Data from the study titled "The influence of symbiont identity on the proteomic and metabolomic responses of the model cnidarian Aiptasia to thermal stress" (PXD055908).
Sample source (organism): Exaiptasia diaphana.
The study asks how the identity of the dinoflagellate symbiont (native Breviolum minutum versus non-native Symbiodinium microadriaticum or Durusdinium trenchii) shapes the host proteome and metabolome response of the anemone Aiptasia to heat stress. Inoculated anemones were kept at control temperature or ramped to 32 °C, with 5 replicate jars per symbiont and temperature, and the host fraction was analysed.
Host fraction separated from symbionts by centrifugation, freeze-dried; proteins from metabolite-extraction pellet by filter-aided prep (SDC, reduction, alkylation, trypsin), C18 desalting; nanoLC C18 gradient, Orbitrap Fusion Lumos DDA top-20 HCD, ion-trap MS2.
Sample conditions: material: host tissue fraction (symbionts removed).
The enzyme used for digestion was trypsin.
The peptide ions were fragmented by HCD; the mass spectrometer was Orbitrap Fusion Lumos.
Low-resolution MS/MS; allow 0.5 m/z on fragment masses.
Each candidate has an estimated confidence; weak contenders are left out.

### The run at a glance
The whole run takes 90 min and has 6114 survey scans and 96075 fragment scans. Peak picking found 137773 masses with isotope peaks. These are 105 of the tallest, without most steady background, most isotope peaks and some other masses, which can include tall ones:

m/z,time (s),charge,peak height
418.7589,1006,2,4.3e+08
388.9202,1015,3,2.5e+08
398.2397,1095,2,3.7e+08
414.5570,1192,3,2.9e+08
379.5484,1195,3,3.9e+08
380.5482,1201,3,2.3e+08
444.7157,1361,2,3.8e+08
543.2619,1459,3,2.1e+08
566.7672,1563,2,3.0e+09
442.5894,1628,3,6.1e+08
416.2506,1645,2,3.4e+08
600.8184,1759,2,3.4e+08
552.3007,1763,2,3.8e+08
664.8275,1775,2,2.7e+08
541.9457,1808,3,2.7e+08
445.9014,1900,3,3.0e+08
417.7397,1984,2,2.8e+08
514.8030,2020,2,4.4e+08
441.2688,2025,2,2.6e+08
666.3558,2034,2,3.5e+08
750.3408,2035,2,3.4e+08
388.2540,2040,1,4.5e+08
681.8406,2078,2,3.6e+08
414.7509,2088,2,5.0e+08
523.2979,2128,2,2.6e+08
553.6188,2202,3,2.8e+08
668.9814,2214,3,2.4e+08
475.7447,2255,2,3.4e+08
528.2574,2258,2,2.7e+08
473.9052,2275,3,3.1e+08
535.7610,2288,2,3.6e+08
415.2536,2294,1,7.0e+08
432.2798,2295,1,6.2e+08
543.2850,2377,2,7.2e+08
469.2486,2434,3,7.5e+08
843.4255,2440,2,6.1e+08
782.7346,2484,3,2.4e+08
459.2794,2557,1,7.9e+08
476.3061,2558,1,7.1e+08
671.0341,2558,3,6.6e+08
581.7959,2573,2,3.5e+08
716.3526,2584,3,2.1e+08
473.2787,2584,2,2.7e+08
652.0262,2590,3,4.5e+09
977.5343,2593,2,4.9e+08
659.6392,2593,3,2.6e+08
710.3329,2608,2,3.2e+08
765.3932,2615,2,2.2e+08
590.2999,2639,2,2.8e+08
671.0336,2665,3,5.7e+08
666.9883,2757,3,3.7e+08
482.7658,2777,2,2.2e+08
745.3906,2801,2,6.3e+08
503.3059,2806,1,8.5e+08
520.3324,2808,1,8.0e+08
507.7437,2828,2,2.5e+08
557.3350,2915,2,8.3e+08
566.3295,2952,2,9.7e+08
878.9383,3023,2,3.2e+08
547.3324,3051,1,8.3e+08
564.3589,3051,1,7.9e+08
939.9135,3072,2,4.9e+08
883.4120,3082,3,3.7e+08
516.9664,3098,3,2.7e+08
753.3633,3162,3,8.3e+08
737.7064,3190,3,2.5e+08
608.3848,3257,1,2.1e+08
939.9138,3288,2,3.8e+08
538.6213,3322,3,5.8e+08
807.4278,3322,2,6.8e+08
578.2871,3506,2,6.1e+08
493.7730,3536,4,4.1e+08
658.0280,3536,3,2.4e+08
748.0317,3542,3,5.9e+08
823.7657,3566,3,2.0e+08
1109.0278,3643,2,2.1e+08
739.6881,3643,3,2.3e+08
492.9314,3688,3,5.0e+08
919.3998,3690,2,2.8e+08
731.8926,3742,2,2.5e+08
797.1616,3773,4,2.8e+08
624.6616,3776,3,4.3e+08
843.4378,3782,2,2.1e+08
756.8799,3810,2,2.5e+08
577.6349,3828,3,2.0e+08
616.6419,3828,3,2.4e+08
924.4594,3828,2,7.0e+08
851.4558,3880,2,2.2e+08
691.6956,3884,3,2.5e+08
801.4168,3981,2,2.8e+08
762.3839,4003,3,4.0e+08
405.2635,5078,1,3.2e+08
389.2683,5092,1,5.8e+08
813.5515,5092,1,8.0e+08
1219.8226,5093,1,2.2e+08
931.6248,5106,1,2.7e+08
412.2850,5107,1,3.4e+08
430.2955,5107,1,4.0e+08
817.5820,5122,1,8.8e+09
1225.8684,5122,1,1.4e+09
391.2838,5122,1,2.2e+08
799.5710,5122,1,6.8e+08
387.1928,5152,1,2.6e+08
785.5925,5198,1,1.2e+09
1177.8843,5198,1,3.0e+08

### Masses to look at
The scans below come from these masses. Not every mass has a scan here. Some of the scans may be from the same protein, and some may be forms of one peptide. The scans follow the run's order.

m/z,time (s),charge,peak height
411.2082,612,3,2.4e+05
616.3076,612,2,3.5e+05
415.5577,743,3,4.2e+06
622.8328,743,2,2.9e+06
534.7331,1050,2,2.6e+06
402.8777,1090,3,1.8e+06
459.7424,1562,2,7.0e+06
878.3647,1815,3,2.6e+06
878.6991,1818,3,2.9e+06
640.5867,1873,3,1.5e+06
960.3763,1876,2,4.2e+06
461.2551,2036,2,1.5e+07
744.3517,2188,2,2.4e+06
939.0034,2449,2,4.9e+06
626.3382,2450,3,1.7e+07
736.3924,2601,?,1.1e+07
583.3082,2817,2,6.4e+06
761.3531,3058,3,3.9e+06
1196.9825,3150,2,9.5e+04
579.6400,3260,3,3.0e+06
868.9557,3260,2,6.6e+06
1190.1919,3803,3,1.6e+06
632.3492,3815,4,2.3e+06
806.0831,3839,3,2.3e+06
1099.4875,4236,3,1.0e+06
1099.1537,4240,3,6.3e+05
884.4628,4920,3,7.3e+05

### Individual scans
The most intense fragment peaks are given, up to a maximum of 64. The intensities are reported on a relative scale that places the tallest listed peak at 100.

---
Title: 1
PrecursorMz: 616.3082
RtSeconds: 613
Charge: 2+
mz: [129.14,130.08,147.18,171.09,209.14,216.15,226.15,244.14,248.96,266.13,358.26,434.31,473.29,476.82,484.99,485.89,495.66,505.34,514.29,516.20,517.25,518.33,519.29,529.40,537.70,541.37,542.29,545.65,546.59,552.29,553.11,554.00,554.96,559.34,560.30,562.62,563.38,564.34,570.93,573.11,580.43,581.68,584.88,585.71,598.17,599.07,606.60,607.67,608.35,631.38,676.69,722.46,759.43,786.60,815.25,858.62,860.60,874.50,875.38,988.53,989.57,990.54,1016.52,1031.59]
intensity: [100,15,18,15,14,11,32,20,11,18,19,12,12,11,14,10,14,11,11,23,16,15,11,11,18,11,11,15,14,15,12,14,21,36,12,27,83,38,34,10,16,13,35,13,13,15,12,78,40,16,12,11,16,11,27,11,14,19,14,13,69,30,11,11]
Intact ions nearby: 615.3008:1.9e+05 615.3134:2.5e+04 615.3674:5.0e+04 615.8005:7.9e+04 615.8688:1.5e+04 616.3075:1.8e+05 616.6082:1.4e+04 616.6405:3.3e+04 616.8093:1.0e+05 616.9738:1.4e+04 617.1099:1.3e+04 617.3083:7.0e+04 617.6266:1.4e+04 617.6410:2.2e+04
Call: NKDDKLC(cam)GGPK (0.99)
Protein: Integrin beta (A0A913YC70)
Interpreted peaks: 129.14 [y1-H2O], 147.18 [y1], 226.15 [b2-NH3 or y2-H2O], 244.14 [y2], 358.26 [b3 or y4], 473.29 [b4], 518.33 [y5], 559.34 [y10²⁺], 607.67 [precursor-H2O²⁺], 631.38 [y6], 759.43 [y7], 874.50 [y8 or b7], 988.53 [b9], 989.57 [y9], 990.54 [y9 iso1]

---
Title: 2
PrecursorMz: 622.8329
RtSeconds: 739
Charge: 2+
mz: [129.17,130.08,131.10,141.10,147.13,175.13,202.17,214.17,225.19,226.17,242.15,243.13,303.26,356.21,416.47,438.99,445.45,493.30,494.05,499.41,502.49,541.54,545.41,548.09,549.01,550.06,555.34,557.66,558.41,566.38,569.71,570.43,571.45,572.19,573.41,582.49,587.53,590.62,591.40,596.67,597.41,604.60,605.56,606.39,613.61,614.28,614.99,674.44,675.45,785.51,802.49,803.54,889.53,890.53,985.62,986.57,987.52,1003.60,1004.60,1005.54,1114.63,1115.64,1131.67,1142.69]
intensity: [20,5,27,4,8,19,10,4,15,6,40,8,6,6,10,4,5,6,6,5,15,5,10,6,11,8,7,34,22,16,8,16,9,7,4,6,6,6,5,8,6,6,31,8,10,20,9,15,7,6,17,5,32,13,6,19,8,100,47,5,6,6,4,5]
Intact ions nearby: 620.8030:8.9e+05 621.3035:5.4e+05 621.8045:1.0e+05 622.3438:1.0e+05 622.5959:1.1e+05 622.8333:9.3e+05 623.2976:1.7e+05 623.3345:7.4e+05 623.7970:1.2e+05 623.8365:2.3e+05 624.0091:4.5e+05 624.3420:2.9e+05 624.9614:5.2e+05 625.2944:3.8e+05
Call: LQNSQEELKR (0.99)
Protein: Transaldolase (A0A913XTA4)
Interpreted peaks: 175.13 [y1], 214.17 [a2], 225.19 [b2-NH3], 242.15 [b2], 303.26 [y2], 356.21 [b3], 416.47 [y3], 445.45 [y7²⁺], 502.49 [y8²⁺], 545.41 [y4], 566.38 [y9²⁺], 674.44 [y5], 675.45 [y5 iso1], 785.51 [y6-NH3], 802.49 [y6], 803.54 [y6 iso1], 889.53 [y7], 890.53 [y7 iso1], 985.62 [y8-H2O], 986.57 [y8-NH3], 987.52 [y8-NH3 iso1], 1003.60 [y8], 1004.60 [y8 iso1], 1114.63 [y9-NH3], 1131.67 [y9]

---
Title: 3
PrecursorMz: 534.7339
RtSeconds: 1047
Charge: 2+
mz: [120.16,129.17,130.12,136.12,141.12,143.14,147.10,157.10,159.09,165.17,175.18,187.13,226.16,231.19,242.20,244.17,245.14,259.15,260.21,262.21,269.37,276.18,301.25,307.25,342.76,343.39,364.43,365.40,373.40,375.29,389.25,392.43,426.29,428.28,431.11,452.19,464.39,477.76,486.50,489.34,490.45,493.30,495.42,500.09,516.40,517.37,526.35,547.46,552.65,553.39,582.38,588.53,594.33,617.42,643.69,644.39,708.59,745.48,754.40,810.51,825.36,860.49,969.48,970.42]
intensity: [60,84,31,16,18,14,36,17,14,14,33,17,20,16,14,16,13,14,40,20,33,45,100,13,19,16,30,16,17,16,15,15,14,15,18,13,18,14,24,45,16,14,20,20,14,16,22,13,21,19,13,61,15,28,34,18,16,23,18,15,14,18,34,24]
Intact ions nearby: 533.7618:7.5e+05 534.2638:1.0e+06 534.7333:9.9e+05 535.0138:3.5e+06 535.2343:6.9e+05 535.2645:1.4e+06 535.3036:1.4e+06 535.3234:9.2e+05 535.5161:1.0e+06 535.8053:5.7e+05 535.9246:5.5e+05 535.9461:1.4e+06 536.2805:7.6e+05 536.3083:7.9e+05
Call: VGSAC(cam)TWC(cam)K (0.99)
Protein: Integrin beta (A0A913YC70)
Interpreted peaks: 129.17 [a2], 147.10 [y1], 157.10 [b2], 159.09 [imm(W)], 226.16 [b3-H2O], 244.17 [b3], 307.25 [y2], 493.30 [y3], 594.33 [y4], 754.40 [y5], 825.36 [y6], 969.48 [y8], 970.42 [y8 iso1]

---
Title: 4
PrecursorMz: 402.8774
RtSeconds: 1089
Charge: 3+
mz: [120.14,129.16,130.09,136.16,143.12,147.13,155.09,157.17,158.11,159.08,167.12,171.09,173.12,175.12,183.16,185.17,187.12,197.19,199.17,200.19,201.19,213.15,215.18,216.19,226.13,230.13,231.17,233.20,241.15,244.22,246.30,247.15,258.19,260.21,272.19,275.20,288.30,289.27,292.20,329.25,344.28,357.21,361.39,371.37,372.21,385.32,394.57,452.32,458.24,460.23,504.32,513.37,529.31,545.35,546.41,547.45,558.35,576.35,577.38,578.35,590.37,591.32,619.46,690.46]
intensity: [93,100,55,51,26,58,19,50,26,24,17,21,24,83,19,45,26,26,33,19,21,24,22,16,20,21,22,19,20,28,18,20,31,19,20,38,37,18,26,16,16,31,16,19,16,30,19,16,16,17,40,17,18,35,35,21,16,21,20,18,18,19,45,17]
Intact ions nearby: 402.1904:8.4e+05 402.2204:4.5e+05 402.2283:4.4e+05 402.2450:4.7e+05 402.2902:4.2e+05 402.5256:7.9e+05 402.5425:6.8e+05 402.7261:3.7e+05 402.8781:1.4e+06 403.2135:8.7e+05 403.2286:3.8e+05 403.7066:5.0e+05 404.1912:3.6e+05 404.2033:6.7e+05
Call: no reliable match

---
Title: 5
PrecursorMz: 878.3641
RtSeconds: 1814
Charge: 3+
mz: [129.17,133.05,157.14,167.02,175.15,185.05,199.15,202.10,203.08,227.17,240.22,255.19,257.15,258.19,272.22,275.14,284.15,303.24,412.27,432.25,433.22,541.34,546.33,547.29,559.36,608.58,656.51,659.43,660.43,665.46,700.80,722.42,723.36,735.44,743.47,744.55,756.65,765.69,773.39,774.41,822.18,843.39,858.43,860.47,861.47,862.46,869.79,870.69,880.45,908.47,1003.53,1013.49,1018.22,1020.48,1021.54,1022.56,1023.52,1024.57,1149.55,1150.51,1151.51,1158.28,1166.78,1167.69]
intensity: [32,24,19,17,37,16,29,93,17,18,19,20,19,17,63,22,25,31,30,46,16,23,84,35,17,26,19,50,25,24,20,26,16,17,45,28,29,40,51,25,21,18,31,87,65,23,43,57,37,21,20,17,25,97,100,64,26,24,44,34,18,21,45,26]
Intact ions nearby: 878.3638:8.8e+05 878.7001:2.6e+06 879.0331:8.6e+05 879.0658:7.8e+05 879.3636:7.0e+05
Call: SNTPGEKFYGENC(cam)EC(cam)SNINC(cam)PR (0.99)
Protein: Integrin beta (A0A913YC70)
Interpreted peaks: 157.14 [y1-H2O], 175.15 [y1], 185.05 [b2-NH3], 202.10 [b2], 255.19 [y2-NH3], 272.22 [y2], 275.14 [a3], 303.24 [b3], 432.25 [y3], 433.22 [y3 iso1], 541.34 [b10²⁺], 546.33 [y4], 547.29 [y4 iso1], 659.43 [y5], 660.43 [y5 iso1], 773.39 [y6], 774.41 [y6 iso1], 843.39 [y7-NH3 or b8-H2O], 860.47 [y7], 1003.53 [y8-NH3], 1020.48 [y8], 1149.55 [y9], 1150.51 [y9 iso1]

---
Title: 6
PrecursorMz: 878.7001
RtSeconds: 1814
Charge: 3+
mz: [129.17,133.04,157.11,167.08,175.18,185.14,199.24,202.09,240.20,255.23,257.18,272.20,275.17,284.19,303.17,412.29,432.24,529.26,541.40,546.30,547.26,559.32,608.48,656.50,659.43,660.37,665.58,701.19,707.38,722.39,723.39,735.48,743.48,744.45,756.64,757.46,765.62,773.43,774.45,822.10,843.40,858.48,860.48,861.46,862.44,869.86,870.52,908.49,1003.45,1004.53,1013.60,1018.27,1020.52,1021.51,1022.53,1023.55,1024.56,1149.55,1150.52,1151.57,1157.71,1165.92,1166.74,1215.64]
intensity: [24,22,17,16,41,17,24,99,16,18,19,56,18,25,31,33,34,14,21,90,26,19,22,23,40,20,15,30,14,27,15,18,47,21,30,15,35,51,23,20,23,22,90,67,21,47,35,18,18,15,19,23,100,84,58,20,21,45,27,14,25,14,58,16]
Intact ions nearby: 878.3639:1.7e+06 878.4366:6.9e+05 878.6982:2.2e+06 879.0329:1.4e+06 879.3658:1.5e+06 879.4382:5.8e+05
Call: SNTPGEKFYGENC(cam)EC(cam)SNINC(cam)PR at M+1 (0.99)
Protein: Integrin beta (A0A913YC70)
Interpreted peaks: 157.11 [y1-H2O], 175.18 [y1], 185.14 [b2-NH3], 202.09 [b2], 255.23 [y2-NH3], 272.20 [y2], 275.17 [a3], 303.17 [b3], 432.24 [y3], 529.26 [y4-NH3], 541.40 [b10²⁺], 546.30 [y4], 547.26 [y4 iso1], 659.43 [y5], 660.37 [y5 iso1], 773.43 [y6], 774.45 [y6 iso1], 843.40 [y7-NH3 or b8-H2O], 860.48 [y7], 1003.45 [y8-NH3], 1004.53 [y8-NH3 iso1], 1020.52 [y8], 1024.56 [b9 or y16²⁺], 1149.55 [y9], 1150.52 [y9 iso1], 1165.92 [y19²⁺]

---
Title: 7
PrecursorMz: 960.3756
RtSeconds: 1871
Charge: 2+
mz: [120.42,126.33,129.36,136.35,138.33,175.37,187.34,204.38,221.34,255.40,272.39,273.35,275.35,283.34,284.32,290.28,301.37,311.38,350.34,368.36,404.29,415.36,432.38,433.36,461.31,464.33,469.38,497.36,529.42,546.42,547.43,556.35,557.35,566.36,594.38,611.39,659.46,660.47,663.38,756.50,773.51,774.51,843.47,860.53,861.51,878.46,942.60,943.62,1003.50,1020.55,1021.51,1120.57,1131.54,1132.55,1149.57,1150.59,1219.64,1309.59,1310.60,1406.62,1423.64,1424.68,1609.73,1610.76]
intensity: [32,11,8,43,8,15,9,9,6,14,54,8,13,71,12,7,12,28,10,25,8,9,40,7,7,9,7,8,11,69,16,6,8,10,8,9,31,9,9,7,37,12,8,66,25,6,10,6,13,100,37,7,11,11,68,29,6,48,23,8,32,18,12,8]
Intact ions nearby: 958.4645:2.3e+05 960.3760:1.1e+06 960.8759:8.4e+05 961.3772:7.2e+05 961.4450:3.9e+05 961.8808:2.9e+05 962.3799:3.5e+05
Compared with scan 5, the neutral mass is about 713.33 Da lighter. Recurring here: scan 5's y2, y3, y4, y5, y6, y7, y8 and y9.
Call: FYGENC(cam)EC(cam)SNINC(cam)PR (0.99)
Protein: Integrin beta (A0A913YC70)
Interpreted peaks: 136.35 [imm(Y)], 175.37 [y1], 272.39 [y2], 283.34 [a2], 311.38 [b2], 350.34 [b3-H2O], 368.36 [b3], 415.36 [y3-NH3], 432.38 [y3], 433.36 [y3 iso1], 469.38 [a4], 497.36 [b4], 529.42 [y4-NH3], 546.42 [y4], 547.43 [y4 iso1], 566.36 [y9-H2O²⁺], 594.38 [b5-NH3], 611.39 [b5], 659.46 [y5], 660.47 [y5 iso1], 756.50 [y6-NH3], 773.51 [y6], 774.51 [y6 iso1], 843.47 [y7-NH3], 860.53 [y7], 861.51 [y7 iso1], 1003.50 [y8-NH3], 1020.55 [y8], 1021.51 [y8 iso1], 1131.54 [y9-H2O], 1149.57 [y9], 1150.59 [y9 iso1], 1309.59 [y10], 1310.60 [y10 iso1], 1406.62 [y11-NH3], 1423.64 [y11], 1424.68 [y11 iso1], 1609.73 [y13], 1610.76 [y13 iso1]

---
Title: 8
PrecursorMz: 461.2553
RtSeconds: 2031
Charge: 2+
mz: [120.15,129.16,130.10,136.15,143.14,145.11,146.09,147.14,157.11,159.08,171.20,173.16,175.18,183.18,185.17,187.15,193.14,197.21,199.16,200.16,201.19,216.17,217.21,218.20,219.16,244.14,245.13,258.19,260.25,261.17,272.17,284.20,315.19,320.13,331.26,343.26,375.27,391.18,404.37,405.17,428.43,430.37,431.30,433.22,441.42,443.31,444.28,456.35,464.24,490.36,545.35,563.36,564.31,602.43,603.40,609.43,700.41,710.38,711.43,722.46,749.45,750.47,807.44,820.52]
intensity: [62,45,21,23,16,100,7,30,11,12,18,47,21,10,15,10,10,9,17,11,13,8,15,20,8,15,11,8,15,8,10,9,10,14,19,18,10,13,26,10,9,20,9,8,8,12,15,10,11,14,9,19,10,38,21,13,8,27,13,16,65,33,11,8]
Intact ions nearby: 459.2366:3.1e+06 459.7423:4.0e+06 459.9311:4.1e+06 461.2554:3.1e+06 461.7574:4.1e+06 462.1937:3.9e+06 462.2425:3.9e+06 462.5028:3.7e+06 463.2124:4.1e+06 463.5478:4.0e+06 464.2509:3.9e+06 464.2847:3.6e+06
Call: TAFGDVALK (0.99)
Protein: Integrin beta (A0A913YC70)
Interpreted peaks: 120.15 [imm(F)], 129.16 [y1-H2O], 145.11 [a2], 147.14 [y1], 173.16 [b2], 260.25 [y2], 320.13 [b3], 331.26 [y3], 375.27 [y7²⁺], 430.37 [y4], 545.35 [y5], 602.43 [y6], 749.45 [y7], 750.47 [y7 iso1], 820.52 [y8]

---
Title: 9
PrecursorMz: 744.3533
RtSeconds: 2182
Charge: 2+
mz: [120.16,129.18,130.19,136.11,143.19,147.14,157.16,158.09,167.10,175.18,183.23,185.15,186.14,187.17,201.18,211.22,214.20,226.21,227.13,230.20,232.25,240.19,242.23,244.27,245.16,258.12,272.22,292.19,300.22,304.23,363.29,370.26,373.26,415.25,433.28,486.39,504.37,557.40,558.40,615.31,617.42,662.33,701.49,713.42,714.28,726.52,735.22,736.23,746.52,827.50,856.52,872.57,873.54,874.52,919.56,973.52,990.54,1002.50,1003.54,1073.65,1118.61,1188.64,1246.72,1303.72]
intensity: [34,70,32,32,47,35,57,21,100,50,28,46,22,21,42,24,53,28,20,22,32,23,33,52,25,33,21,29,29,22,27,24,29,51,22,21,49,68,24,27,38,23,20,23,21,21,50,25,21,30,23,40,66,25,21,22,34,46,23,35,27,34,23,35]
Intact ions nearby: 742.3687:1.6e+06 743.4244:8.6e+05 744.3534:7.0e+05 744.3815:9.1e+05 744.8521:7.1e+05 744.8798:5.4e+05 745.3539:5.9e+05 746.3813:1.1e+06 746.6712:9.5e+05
Call: ALDDAEQQLAEER (0.99)
Protein: Arginine and glutamate-rich protein 1 (A0A913XQC1)
Interpreted peaks: 157.16 [a2 or y1-H2O], 175.18 [y1], 185.15 [b2], 272.22 [a3], 300.22 [b3], 304.23 [y2], 373.26 [y6²⁺], 415.25 [b4], 433.28 [y3], 486.39 [b5], 504.37 [y4], 615.31 [b6], 617.42 [y5], 735.22 [precursor-H2O²⁺], 856.52 [y7-NH3], 873.54 [y7], 874.52 [y7 iso1], 1002.50 [y8], 1003.54 [y8 iso1], 1073.65 [y9], 1188.64 [y10], 1303.72 [y11]

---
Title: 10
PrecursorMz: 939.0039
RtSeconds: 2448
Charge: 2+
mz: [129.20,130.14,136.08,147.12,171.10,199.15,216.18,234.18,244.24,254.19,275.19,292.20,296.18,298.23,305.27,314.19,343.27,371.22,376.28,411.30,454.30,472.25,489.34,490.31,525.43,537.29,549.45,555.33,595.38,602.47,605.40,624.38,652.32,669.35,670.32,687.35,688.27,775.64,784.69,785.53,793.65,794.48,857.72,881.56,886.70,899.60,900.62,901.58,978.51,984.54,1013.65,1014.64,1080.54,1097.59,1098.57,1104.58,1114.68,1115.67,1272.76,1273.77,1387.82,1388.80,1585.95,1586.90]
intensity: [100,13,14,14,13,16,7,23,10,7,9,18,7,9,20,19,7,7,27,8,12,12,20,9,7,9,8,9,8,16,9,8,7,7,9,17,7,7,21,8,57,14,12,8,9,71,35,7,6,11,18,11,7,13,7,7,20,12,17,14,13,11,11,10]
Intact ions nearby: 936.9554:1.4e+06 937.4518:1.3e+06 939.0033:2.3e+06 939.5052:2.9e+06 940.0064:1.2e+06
Call: YKPTDGTTNPSLLLAASK (0.99)
Protein: Transaldolase (A0A913XTA4)
Interpreted peaks: 129.20 [y1-H2O], 147.12 [y1], 216.18 [y2-H2O], 234.18 [y2], 275.19 [b2-NH3], 292.20 [b2], 305.27 [y3], 371.22 [b3-H2O], 376.28 [y4], 472.25 [b4-H2O], 489.34 [y5], 490.31 [b4], 602.47 [y6], 605.40 [b5], 793.65 [y16²⁺], 857.72 [y17²⁺], 881.56 [y9-H2O], 899.60 [y9], 900.62 [y9 iso1], 978.51 [b9], 1013.65 [y10], 1014.64 [y10 iso1], 1097.59 [y11-NH3], 1098.57 [y11-NH3 iso1], 1114.68 [y11], 1115.67 [y11 iso1], 1272.76 [y13], 1273.77 [y13 iso1], 1387.82 [y14], 1388.80 [b13], 1585.95 [y16], 1586.90 [y16 iso1]

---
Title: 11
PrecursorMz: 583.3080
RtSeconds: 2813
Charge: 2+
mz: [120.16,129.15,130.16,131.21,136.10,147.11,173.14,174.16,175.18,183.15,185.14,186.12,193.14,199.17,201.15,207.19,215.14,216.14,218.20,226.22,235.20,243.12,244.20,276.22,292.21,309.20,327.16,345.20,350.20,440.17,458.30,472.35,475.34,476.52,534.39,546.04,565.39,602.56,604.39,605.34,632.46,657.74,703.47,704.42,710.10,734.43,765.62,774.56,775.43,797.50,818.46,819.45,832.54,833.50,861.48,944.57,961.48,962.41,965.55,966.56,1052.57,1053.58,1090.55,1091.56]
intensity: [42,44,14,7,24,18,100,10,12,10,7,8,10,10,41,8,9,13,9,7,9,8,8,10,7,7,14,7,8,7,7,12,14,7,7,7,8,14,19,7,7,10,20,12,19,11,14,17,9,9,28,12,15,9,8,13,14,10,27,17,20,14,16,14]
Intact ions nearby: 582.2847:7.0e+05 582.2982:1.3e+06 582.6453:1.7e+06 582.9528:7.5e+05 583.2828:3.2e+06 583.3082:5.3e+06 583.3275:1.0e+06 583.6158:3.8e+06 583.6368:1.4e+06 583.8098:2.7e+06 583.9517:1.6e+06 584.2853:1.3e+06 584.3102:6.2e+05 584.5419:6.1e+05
Call: LSFDVEGSIAK (0.99)
Protein: Transaldolase (A0A913XTA4)
Interpreted peaks: 120.16 [imm(F)], 129.15 [y1-H2O], 147.11 [y1], 173.14 [a2], 183.15 [b2-H2O], 201.15 [b2], 218.20 [y2], 458.30 [y5-NH3], 475.34 [y5], 534.39 [a5], 604.39 [y6], 605.34 [y6 iso1], 703.47 [y7], 704.42 [y7 iso1], 818.46 [y8], 819.45 [y8 iso1], 965.55 [y9], 966.56 [y9 iso1], 1052.57 [y10], 1053.58 [y10 iso1]

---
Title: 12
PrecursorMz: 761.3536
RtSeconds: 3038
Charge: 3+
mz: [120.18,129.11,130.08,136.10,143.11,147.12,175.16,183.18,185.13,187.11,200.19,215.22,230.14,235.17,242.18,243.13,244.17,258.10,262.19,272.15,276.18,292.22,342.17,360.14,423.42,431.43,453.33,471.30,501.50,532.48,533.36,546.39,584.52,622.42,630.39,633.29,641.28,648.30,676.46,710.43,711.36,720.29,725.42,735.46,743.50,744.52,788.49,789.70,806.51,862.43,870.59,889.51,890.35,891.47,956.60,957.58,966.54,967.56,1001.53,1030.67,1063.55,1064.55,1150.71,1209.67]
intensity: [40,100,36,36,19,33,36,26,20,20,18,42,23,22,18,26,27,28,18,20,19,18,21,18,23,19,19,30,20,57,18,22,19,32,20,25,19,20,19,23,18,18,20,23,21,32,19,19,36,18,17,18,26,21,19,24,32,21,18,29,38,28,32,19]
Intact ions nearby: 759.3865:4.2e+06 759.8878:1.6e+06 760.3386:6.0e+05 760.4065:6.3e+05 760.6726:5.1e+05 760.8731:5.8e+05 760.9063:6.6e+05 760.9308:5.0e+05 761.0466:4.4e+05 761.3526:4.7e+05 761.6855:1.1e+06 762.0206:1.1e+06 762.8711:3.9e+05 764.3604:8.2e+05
Call: EIKPPYC(cam)DESPC(cam)ALAQFEK (0.99)
Protein: Acid phosphatase (A0A913Y335)
Interpreted peaks: 120.18 [imm(F)], 129.11 [y1-H2O], 136.10 [imm(Y)], 147.12 [y1], 215.22 [a2], 243.13 [b2], 276.18 [y2], 423.42 [y3], 532.48 [y9²⁺], 622.42 [y5], 710.43 [b6-H2O], 735.46 [y6], 788.49 [y7-H2O], 806.51 [y7], 956.60 [y16²⁺], 966.54 [y8], 967.56 [y8 iso1], 1063.55 [y9], 1064.55 [y9 iso1], 1150.71 [y10]

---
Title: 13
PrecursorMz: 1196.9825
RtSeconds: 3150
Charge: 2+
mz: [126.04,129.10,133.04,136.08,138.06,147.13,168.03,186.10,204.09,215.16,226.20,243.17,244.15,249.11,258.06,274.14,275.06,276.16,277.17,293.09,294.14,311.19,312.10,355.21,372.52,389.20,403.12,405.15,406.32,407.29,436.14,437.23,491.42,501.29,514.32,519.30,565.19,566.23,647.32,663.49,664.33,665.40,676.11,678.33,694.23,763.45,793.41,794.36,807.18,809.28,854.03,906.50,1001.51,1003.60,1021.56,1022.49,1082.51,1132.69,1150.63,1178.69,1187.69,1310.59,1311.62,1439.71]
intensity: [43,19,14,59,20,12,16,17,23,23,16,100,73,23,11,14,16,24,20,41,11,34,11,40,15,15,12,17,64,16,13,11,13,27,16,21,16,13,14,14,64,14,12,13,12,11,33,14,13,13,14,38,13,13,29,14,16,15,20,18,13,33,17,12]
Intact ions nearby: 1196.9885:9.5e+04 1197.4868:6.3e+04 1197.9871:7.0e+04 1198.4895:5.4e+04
Call: LEYLC(cam)DC(cam)EC(cam)EDLEYQEPK (0.99)
Protein: Integrin beta (A0A913YC70)
Interpreted peaks: 129.10 [y1-H2O], 136.08 [imm(Y)], 147.13 [y1], 215.16 [a2], 226.20 [y2-H2O], 243.17 [b2], 355.21 [y3-H2O], 406.32 [b3], 407.29 [b3 iso1], 501.29 [y4 or b4-H2O], 519.30 [b4], 647.32 [y5-NH3], 664.33 [y5], 665.40 [y5 iso1], 793.41 [y6], 794.36 [b6], 906.50 [y7], 1003.60 [y8-H2O], 1021.56 [y8], 1022.49 [y8 iso1], 1150.63 [y9], 1310.59 [y10], 1311.62 [y10 iso1], 1439.71 [y11]

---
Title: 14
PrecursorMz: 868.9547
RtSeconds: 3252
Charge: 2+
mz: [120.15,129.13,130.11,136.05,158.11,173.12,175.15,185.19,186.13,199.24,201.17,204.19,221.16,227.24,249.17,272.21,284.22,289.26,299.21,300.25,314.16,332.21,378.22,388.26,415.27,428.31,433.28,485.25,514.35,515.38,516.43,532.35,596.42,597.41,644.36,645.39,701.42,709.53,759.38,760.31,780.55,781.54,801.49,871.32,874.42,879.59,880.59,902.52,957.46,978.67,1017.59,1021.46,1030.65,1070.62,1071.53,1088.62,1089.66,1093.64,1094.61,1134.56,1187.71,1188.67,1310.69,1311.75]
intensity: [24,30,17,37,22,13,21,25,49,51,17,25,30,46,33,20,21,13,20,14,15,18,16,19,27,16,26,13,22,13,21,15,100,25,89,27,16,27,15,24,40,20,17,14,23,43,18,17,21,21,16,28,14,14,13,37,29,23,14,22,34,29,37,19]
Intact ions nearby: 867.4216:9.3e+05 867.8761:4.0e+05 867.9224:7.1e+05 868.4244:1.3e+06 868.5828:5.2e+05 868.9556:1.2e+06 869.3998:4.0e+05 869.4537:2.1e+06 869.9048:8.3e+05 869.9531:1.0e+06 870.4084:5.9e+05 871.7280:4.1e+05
Call: TFTTVVADTGDIQAIGK (0.99)
Protein: Transaldolase (A0A913XTA4)
Interpreted peaks: 120.15 [imm(F)], 129.13 [y1-H2O], 186.13 [y2-H2O], 204.19 [y2], 221.16 [a2], 249.17 [b2], 299.21 [y3-H2O], 332.21 [b3-H2O], 388.26 [y4], 433.28 [b4-H2O], 516.43 [y5], 532.35 [b5-H2O], 801.49 [y8], 902.52 [y9], 1017.59 [y10], 1070.62 [y11-H2O], 1088.62 [y11], 1089.66 [y11 iso1], 1187.71 [y12], 1188.67 [y12 iso1]

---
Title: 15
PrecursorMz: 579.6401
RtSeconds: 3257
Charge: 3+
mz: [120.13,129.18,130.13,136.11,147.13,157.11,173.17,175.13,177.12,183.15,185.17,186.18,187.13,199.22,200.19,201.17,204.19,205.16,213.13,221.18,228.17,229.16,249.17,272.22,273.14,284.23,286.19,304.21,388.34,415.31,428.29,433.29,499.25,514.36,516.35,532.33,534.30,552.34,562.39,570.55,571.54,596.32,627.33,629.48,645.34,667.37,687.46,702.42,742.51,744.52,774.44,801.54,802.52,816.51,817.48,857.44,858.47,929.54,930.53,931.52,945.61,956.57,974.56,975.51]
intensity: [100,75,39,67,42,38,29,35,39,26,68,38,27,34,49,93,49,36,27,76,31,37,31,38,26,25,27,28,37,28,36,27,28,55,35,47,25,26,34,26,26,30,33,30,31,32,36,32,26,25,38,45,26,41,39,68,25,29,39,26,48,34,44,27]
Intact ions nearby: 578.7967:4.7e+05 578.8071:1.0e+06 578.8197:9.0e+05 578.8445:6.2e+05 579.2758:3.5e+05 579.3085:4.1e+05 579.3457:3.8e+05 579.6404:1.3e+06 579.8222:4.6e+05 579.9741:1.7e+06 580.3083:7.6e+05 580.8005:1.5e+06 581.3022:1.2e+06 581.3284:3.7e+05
The same neutral mass as scan 14, in a different charge state and at about the same time. Shared peaks include scan 14's b2, y2, y4, y5 and y8.
Call: TFTTVVADTGDIQAIGK (0.99)
Protein: Transaldolase (A0A913XTA4)
Interpreted peaks: 120.13 [imm(F)], 129.18 [y1-H2O], 147.13 [y1], 204.19 [y2], 221.18 [a2], 249.17 [b2], 388.34 [y4], 433.29 [b4-H2O], 499.25 [y5-NH3], 516.35 [y5], 629.48 [y6], 744.52 [y7], 801.54 [y8], 802.52 [y8 iso1]

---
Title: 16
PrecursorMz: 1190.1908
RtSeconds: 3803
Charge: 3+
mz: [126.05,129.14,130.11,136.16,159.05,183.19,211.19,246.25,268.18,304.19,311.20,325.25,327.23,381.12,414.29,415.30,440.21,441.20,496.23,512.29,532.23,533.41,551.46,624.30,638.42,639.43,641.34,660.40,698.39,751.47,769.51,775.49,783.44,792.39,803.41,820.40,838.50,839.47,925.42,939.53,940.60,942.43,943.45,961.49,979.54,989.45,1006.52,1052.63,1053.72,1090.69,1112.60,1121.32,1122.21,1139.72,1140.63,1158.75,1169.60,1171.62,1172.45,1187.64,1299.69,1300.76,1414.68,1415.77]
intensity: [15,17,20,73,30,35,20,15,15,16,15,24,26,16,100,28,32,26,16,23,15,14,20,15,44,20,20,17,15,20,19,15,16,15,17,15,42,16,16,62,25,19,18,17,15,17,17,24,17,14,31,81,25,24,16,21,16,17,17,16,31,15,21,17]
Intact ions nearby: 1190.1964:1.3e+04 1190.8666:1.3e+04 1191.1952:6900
Call: ASYPINDGYC(cam)WPNDNAEWDC(cam)SLTSISHPAVK at M+1 (0.90)
Protein: Acid phosphatase (A0A913Y335)
Interpreted peaks: 129.14 [y1-H2O], 130.11 [y1-NH3], 136.16 [imm(Y)], 246.25 [y2], 304.19 [b3-H2O], 414.29 [y4], 415.30 [y4 iso1], 532.23 [b5], 551.46 [y5], 638.42 [y6], 639.43 [y6 iso1], 751.47 [y7], 838.50 [y8], 839.47 [y8 iso1], 939.53 [y9], 940.60 [y9 iso1], 1052.63 [y10], 1053.72 [y10 iso1], 1121.32 [y20²⁺], 1139.72 [y11], 1140.63 [y11 iso1], 1299.69 [y12], 1300.76 [y12 iso1], 1414.68 [y13], 1415.77 [y13 iso1]

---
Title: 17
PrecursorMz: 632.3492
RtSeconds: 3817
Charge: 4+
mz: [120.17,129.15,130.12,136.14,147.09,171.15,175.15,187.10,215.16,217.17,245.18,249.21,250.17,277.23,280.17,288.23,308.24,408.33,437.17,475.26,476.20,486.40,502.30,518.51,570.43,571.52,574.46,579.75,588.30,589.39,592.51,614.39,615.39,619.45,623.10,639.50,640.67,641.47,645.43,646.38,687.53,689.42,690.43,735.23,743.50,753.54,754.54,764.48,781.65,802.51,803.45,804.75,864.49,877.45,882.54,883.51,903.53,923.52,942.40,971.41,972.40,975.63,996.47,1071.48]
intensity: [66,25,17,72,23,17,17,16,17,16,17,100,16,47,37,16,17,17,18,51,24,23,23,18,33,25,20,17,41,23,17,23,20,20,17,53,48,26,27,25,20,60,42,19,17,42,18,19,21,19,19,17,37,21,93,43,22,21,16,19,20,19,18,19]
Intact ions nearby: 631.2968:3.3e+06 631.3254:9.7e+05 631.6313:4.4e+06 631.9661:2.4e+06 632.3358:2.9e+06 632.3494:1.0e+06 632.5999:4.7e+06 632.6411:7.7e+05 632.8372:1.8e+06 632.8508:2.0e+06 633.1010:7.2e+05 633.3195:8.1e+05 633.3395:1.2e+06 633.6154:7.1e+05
Call: LGFGTFVDKPLAPFIDTHPNIVK (0.99)
Protein: Integrin beta (A0A913YC70)
Interpreted peaks: 120.17 [imm(F)], 129.15 [y1-H2O], 147.09 [y1], 171.15 [b2], 570.43 [y5], 588.30 [b11²⁺], 592.51 [y10²⁺], 689.42 [y6-H2O], 781.65 [y14²⁺], 802.51 [b15²⁺], 923.52 [y8]

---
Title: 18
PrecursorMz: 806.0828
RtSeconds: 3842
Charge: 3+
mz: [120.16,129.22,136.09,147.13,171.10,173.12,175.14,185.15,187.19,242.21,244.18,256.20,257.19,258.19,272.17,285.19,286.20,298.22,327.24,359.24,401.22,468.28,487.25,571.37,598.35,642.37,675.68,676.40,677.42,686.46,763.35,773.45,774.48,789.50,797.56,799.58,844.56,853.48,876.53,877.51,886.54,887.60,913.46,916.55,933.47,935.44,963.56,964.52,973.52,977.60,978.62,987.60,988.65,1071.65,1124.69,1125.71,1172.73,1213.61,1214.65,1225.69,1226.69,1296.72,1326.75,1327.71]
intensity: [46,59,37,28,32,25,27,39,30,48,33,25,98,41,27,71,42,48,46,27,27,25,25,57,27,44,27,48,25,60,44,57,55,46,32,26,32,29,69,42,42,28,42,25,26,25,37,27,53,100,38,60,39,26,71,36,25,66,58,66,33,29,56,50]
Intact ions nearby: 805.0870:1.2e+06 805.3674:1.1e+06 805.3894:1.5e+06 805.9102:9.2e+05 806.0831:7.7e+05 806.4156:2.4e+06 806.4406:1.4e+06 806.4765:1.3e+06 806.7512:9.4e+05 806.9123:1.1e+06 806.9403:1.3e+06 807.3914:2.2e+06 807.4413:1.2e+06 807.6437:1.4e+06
Call: NTGQITALAGC(cam)DNLTISPSLLEK (0.90)
Protein: Transaldolase (A0A913XTA4)
Interpreted peaks: 147.13 [y1], 256.20 [b3-NH3], 401.22 [b4], 598.35 [b6-NH3], 686.46 [y6], 773.45 [y7], 799.58 [b8], 853.48 [b9-NH3], 886.54 [y8], 887.60 [y8 iso1], 987.60 [y9], 988.65 [y9 iso1]

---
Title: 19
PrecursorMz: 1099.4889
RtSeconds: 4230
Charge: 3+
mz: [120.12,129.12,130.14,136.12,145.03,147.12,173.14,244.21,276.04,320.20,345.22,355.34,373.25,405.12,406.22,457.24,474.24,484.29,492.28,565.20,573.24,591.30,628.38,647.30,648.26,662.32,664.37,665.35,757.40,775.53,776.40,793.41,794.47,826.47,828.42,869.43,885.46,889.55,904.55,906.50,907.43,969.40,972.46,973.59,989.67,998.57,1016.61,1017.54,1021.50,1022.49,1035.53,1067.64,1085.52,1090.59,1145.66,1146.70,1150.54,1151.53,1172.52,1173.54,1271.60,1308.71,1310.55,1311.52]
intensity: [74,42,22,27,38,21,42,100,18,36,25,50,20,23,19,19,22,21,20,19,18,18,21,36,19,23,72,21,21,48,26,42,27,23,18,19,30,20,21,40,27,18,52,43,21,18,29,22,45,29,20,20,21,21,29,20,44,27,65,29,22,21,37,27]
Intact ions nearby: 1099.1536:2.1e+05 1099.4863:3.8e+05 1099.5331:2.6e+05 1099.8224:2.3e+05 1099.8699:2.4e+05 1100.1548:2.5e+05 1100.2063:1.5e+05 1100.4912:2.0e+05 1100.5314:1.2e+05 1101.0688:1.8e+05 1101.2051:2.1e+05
Call: TAFGDVALKLEYLC(cam)DC(cam)EC(cam)EDLEYQEPK at M+1 (0.99)
Protein: Integrin beta (A0A913YC70)
Interpreted peaks: 120.12 [imm(F)], 129.12 [y1-H2O], 136.12 [imm(Y)], 145.03 [a2], 147.12 [y1], 173.14 [b2], 244.21 [y2], 320.20 [b3], 373.25 [y3], 474.24 [b5-H2O], 484.29 [y4-NH3], 492.28 [b5], 573.24 [b6-H2O or b11²⁺], 591.30 [b6], 647.30 [y5-NH3], 648.26 [y5-NH3 iso1], 662.32 [b7], 664.37 [y5], 665.35 [y5 iso1], 757.40 [b8-H2O], 775.53 [b8], 793.41 [y6], 794.47 [y6 iso1], 889.55 [y7-NH3], 906.50 [y7], 907.43 [y7 iso1], 998.57 [b10-H2O], 1016.61 [b10], 1017.54 [b10 iso1], 1021.50 [y8], 1022.49 [y8 iso1], 1145.66 [b11], 1146.70 [b11 iso1], 1150.54 [y9], 1151.53 [y9 iso1], 1308.71 [b12], 1310.55 [y10], 1311.52 [y10 iso1]

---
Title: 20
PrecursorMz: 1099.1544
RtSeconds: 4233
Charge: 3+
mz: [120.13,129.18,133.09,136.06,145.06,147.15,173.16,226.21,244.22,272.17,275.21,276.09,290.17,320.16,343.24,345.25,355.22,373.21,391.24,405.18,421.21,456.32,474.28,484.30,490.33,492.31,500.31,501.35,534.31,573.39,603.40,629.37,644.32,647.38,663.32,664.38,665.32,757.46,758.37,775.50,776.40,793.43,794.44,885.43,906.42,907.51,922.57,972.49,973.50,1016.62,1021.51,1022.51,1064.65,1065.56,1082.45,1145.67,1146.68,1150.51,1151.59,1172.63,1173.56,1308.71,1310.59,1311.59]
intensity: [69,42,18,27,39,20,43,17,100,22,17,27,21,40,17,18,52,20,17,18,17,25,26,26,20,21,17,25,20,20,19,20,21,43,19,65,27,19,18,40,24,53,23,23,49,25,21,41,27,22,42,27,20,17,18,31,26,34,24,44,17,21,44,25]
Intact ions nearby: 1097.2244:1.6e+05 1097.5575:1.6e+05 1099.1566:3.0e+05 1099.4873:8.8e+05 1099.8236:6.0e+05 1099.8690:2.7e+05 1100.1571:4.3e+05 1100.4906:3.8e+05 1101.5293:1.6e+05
Relative to scan 13, the neutral mass is about 902.49 Da heavier. The peaks in common include scan 13's y1, y5, y6, y7, y8, y9 and y10. Shifted by that mass: scan 13's b2 to 1145.67 (b11 here), b3 to 1308.71 (b12 here).
Call: TAFGDVALKLEYLC(cam)DC(cam)EC(cam)EDLEYQEPK (0.99)
Protein: Integrin beta (A0A913YC70)
Interpreted peaks: 120.13 [imm(F)], 129.18 [y1-H2O], 136.06 [imm(Y)], 145.06 [a2], 147.15 [y1], 173.16 [b2], 226.21 [y2-H2O], 244.22 [y2], 320.16 [b3], 355.22 [y3-H2O], 373.21 [y3], 474.28 [b5-H2O], 484.30 [y4-NH3], 492.31 [b5], 501.35 [y4], 573.39 [b11²⁺ or b6-H2O], 644.32 [b7-H2O], 647.38 [y5-NH3], 664.38 [y5], 665.32 [y5 iso1], 757.46 [b8-H2O], 775.50 [b8], 793.43 [y6], 794.44 [y6 iso1], 885.43 [b9-H2O], 906.42 [y7], 907.51 [y7 iso1], 1016.62 [b10], 1021.51 [y8], 1022.51 [y8 iso1], 1064.65 [b18-H2O²⁺], 1145.67 [b11], 1146.68 [b11 iso1], 1150.51 [y9], 1151.59 [y9 iso1], 1308.71 [b12], 1310.59 [y10], 1311.59 [y10 iso1]

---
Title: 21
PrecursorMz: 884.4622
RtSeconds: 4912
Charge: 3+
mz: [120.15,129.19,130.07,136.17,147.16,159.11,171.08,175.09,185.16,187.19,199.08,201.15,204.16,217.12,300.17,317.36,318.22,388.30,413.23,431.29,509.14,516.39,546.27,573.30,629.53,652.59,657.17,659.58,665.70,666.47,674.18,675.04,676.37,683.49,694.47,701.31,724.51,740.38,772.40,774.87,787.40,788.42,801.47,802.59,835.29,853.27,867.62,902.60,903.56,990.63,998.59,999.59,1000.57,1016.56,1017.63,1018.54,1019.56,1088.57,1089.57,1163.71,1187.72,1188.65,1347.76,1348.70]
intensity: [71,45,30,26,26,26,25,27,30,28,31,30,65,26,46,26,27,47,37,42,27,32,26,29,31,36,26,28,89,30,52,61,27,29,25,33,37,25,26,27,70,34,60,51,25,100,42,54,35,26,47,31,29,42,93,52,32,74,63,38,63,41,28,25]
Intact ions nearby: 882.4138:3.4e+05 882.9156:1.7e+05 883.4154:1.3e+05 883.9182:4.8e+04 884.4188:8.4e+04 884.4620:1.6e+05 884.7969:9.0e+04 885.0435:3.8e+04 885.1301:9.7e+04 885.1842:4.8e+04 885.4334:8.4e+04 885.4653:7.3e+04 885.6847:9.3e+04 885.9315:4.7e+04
Against scan 15, this peptide measures about 914.47 Da heavier. The peaks in common include that scan's y1, y2, y4, y5, y6 and y8. Shifted by that mass: that scan's b2 to 1163.71 (b10 here).
Call: (ac)-SSTLDQLKTFTTVVADTGDIQAIGK (0.99)
Protein: Transaldolase (A0A913XTA4)
Interpreted peaks: 120.15 [imm(F)], 129.19 [y1-H2O], 147.16 [y1], 159.11 [y3²⁺], 187.19 [y2-NH3], 199.08 [b2-H2O], 204.16 [y2], 217.12 [b2], 300.17 [b3-H2O], 317.36 [y3], 318.22 [b3], 388.30 [y4], 413.23 [b4-H2O], 431.29 [b4], 509.14 [b9²⁺ or y10²⁺], 516.39 [y5], 546.27 [b5], 629.53 [y6], 683.49 [b12²⁺], 694.47 [y14²⁺], 787.40 [b7], 788.42 [b7 iso1], 801.47 [y8], 902.60 [y9], 903.56 [y9 iso1], 998.59 [b9-H2O], 999.59 [b9-H2O iso1], 1016.56 [b9], 1017.63 [y10], 1018.54 [y10 iso1], 1088.57 [y11], 1089.57 [y11 iso1], 1163.71 [b10], 1187.72 [y12], 1188.65 [y12 iso1], 1347.76 [b12-H2O], 1348.70 [b12-H2O iso1]

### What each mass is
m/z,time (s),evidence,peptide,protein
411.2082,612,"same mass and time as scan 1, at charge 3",NKDDKLC(cam)GGPK,Integrin beta (A0A913YC70)
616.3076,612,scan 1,NKDDKLC(cam)GGPK,Integrin beta (A0A913YC70)
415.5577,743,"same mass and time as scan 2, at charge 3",LQNSQEELKR,Transaldolase (A0A913XTA4)
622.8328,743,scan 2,LQNSQEELKR,Transaldolase (A0A913XTA4)
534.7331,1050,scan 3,VGSAC(cam)TWC(cam)K,Integrin beta (A0A913YC70)
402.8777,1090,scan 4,unknown,-
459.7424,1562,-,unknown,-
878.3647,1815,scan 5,SNTPGEKFYGENC(cam)EC(cam)SNINC(cam)PR,Integrin beta (A0A913YC70)
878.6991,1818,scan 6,SNTPGEKFYGENC(cam)EC(cam)SNINC(cam)PR at M+1,Integrin beta (A0A913YC70)
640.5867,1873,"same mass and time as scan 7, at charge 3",FYGENC(cam)EC(cam)SNINC(cam)PR,Integrin beta (A0A913YC70)
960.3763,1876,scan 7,FYGENC(cam)EC(cam)SNINC(cam)PR,Integrin beta (A0A913YC70)
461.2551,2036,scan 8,TAFGDVALK,Integrin beta (A0A913YC70)
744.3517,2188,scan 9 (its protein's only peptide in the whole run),ALDDAEQQLAEER,Arginine and glutamate-rich protein 1 (A0A913XQC1) (rests on one peptide)
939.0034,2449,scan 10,YKPTDGTTNPSLLLAASK,Transaldolase (A0A913XTA4)
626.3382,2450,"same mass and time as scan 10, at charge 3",YKPTDGTTNPSLLLAASK,Transaldolase (A0A913XTA4)
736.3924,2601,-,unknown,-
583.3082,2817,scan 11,LSFDVEGSIAK,Transaldolase (A0A913XTA4)
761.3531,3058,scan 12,EIKPPYC(cam)DESPC(cam)ALAQFEK,Acid phosphatase (A0A913Y335)
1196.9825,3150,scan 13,LEYLC(cam)DC(cam)EC(cam)EDLEYQEPK,Integrin beta (A0A913YC70)
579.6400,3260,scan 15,TFTTVVADTGDIQAIGK,Transaldolase (A0A913XTA4)
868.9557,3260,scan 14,TFTTVVADTGDIQAIGK,Transaldolase (A0A913XTA4)
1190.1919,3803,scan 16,ASYPINDGYC(cam)WPNDNAEWDC(cam)SLTSISHPAVK at M+1,Acid phosphatase (A0A913Y335)
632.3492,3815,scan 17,LGFGTFVDKPLAPFIDTHPNIVK,Integrin beta (A0A913YC70)
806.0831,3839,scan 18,NTGQITALAGC(cam)DNLTISPSLLEK,Transaldolase (A0A913XTA4)
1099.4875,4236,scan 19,TAFGDVALKLEYLC(cam)DC(cam)EC(cam)EDLEYQEPK at M+1,Integrin beta (A0A913YC70)
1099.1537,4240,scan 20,TAFGDVALKLEYLC(cam)DC(cam)EC(cam)EDLEYQEPK,Integrin beta (A0A913YC70)
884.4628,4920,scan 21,(ac)-SSTLDQLKTFTTVVADTGDIQAIGK,Transaldolase (A0A913XTA4)

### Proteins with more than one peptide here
- Scans 1, 3, 5, 6, 7, 8, 13, 17, 19 and 20: 8 peptides of Integrin beta (A0A913YC70). These scans cover residues 39-47, 164-186, 440-466 and 531-563 of its 785 residues.
- Scans 2, 10, 11, 14, 15, 18 and 21: 6 peptides of Transaldolase (A0A913XTA4). These scans cover residues 2-44, 101-111 and 230-262 of its 323 residues.
- Scans 12 and 16: 2 peptides of Acid phosphatase (A0A913Y335). These scans cover residues 70-100 and 402-420 of its 458 residues.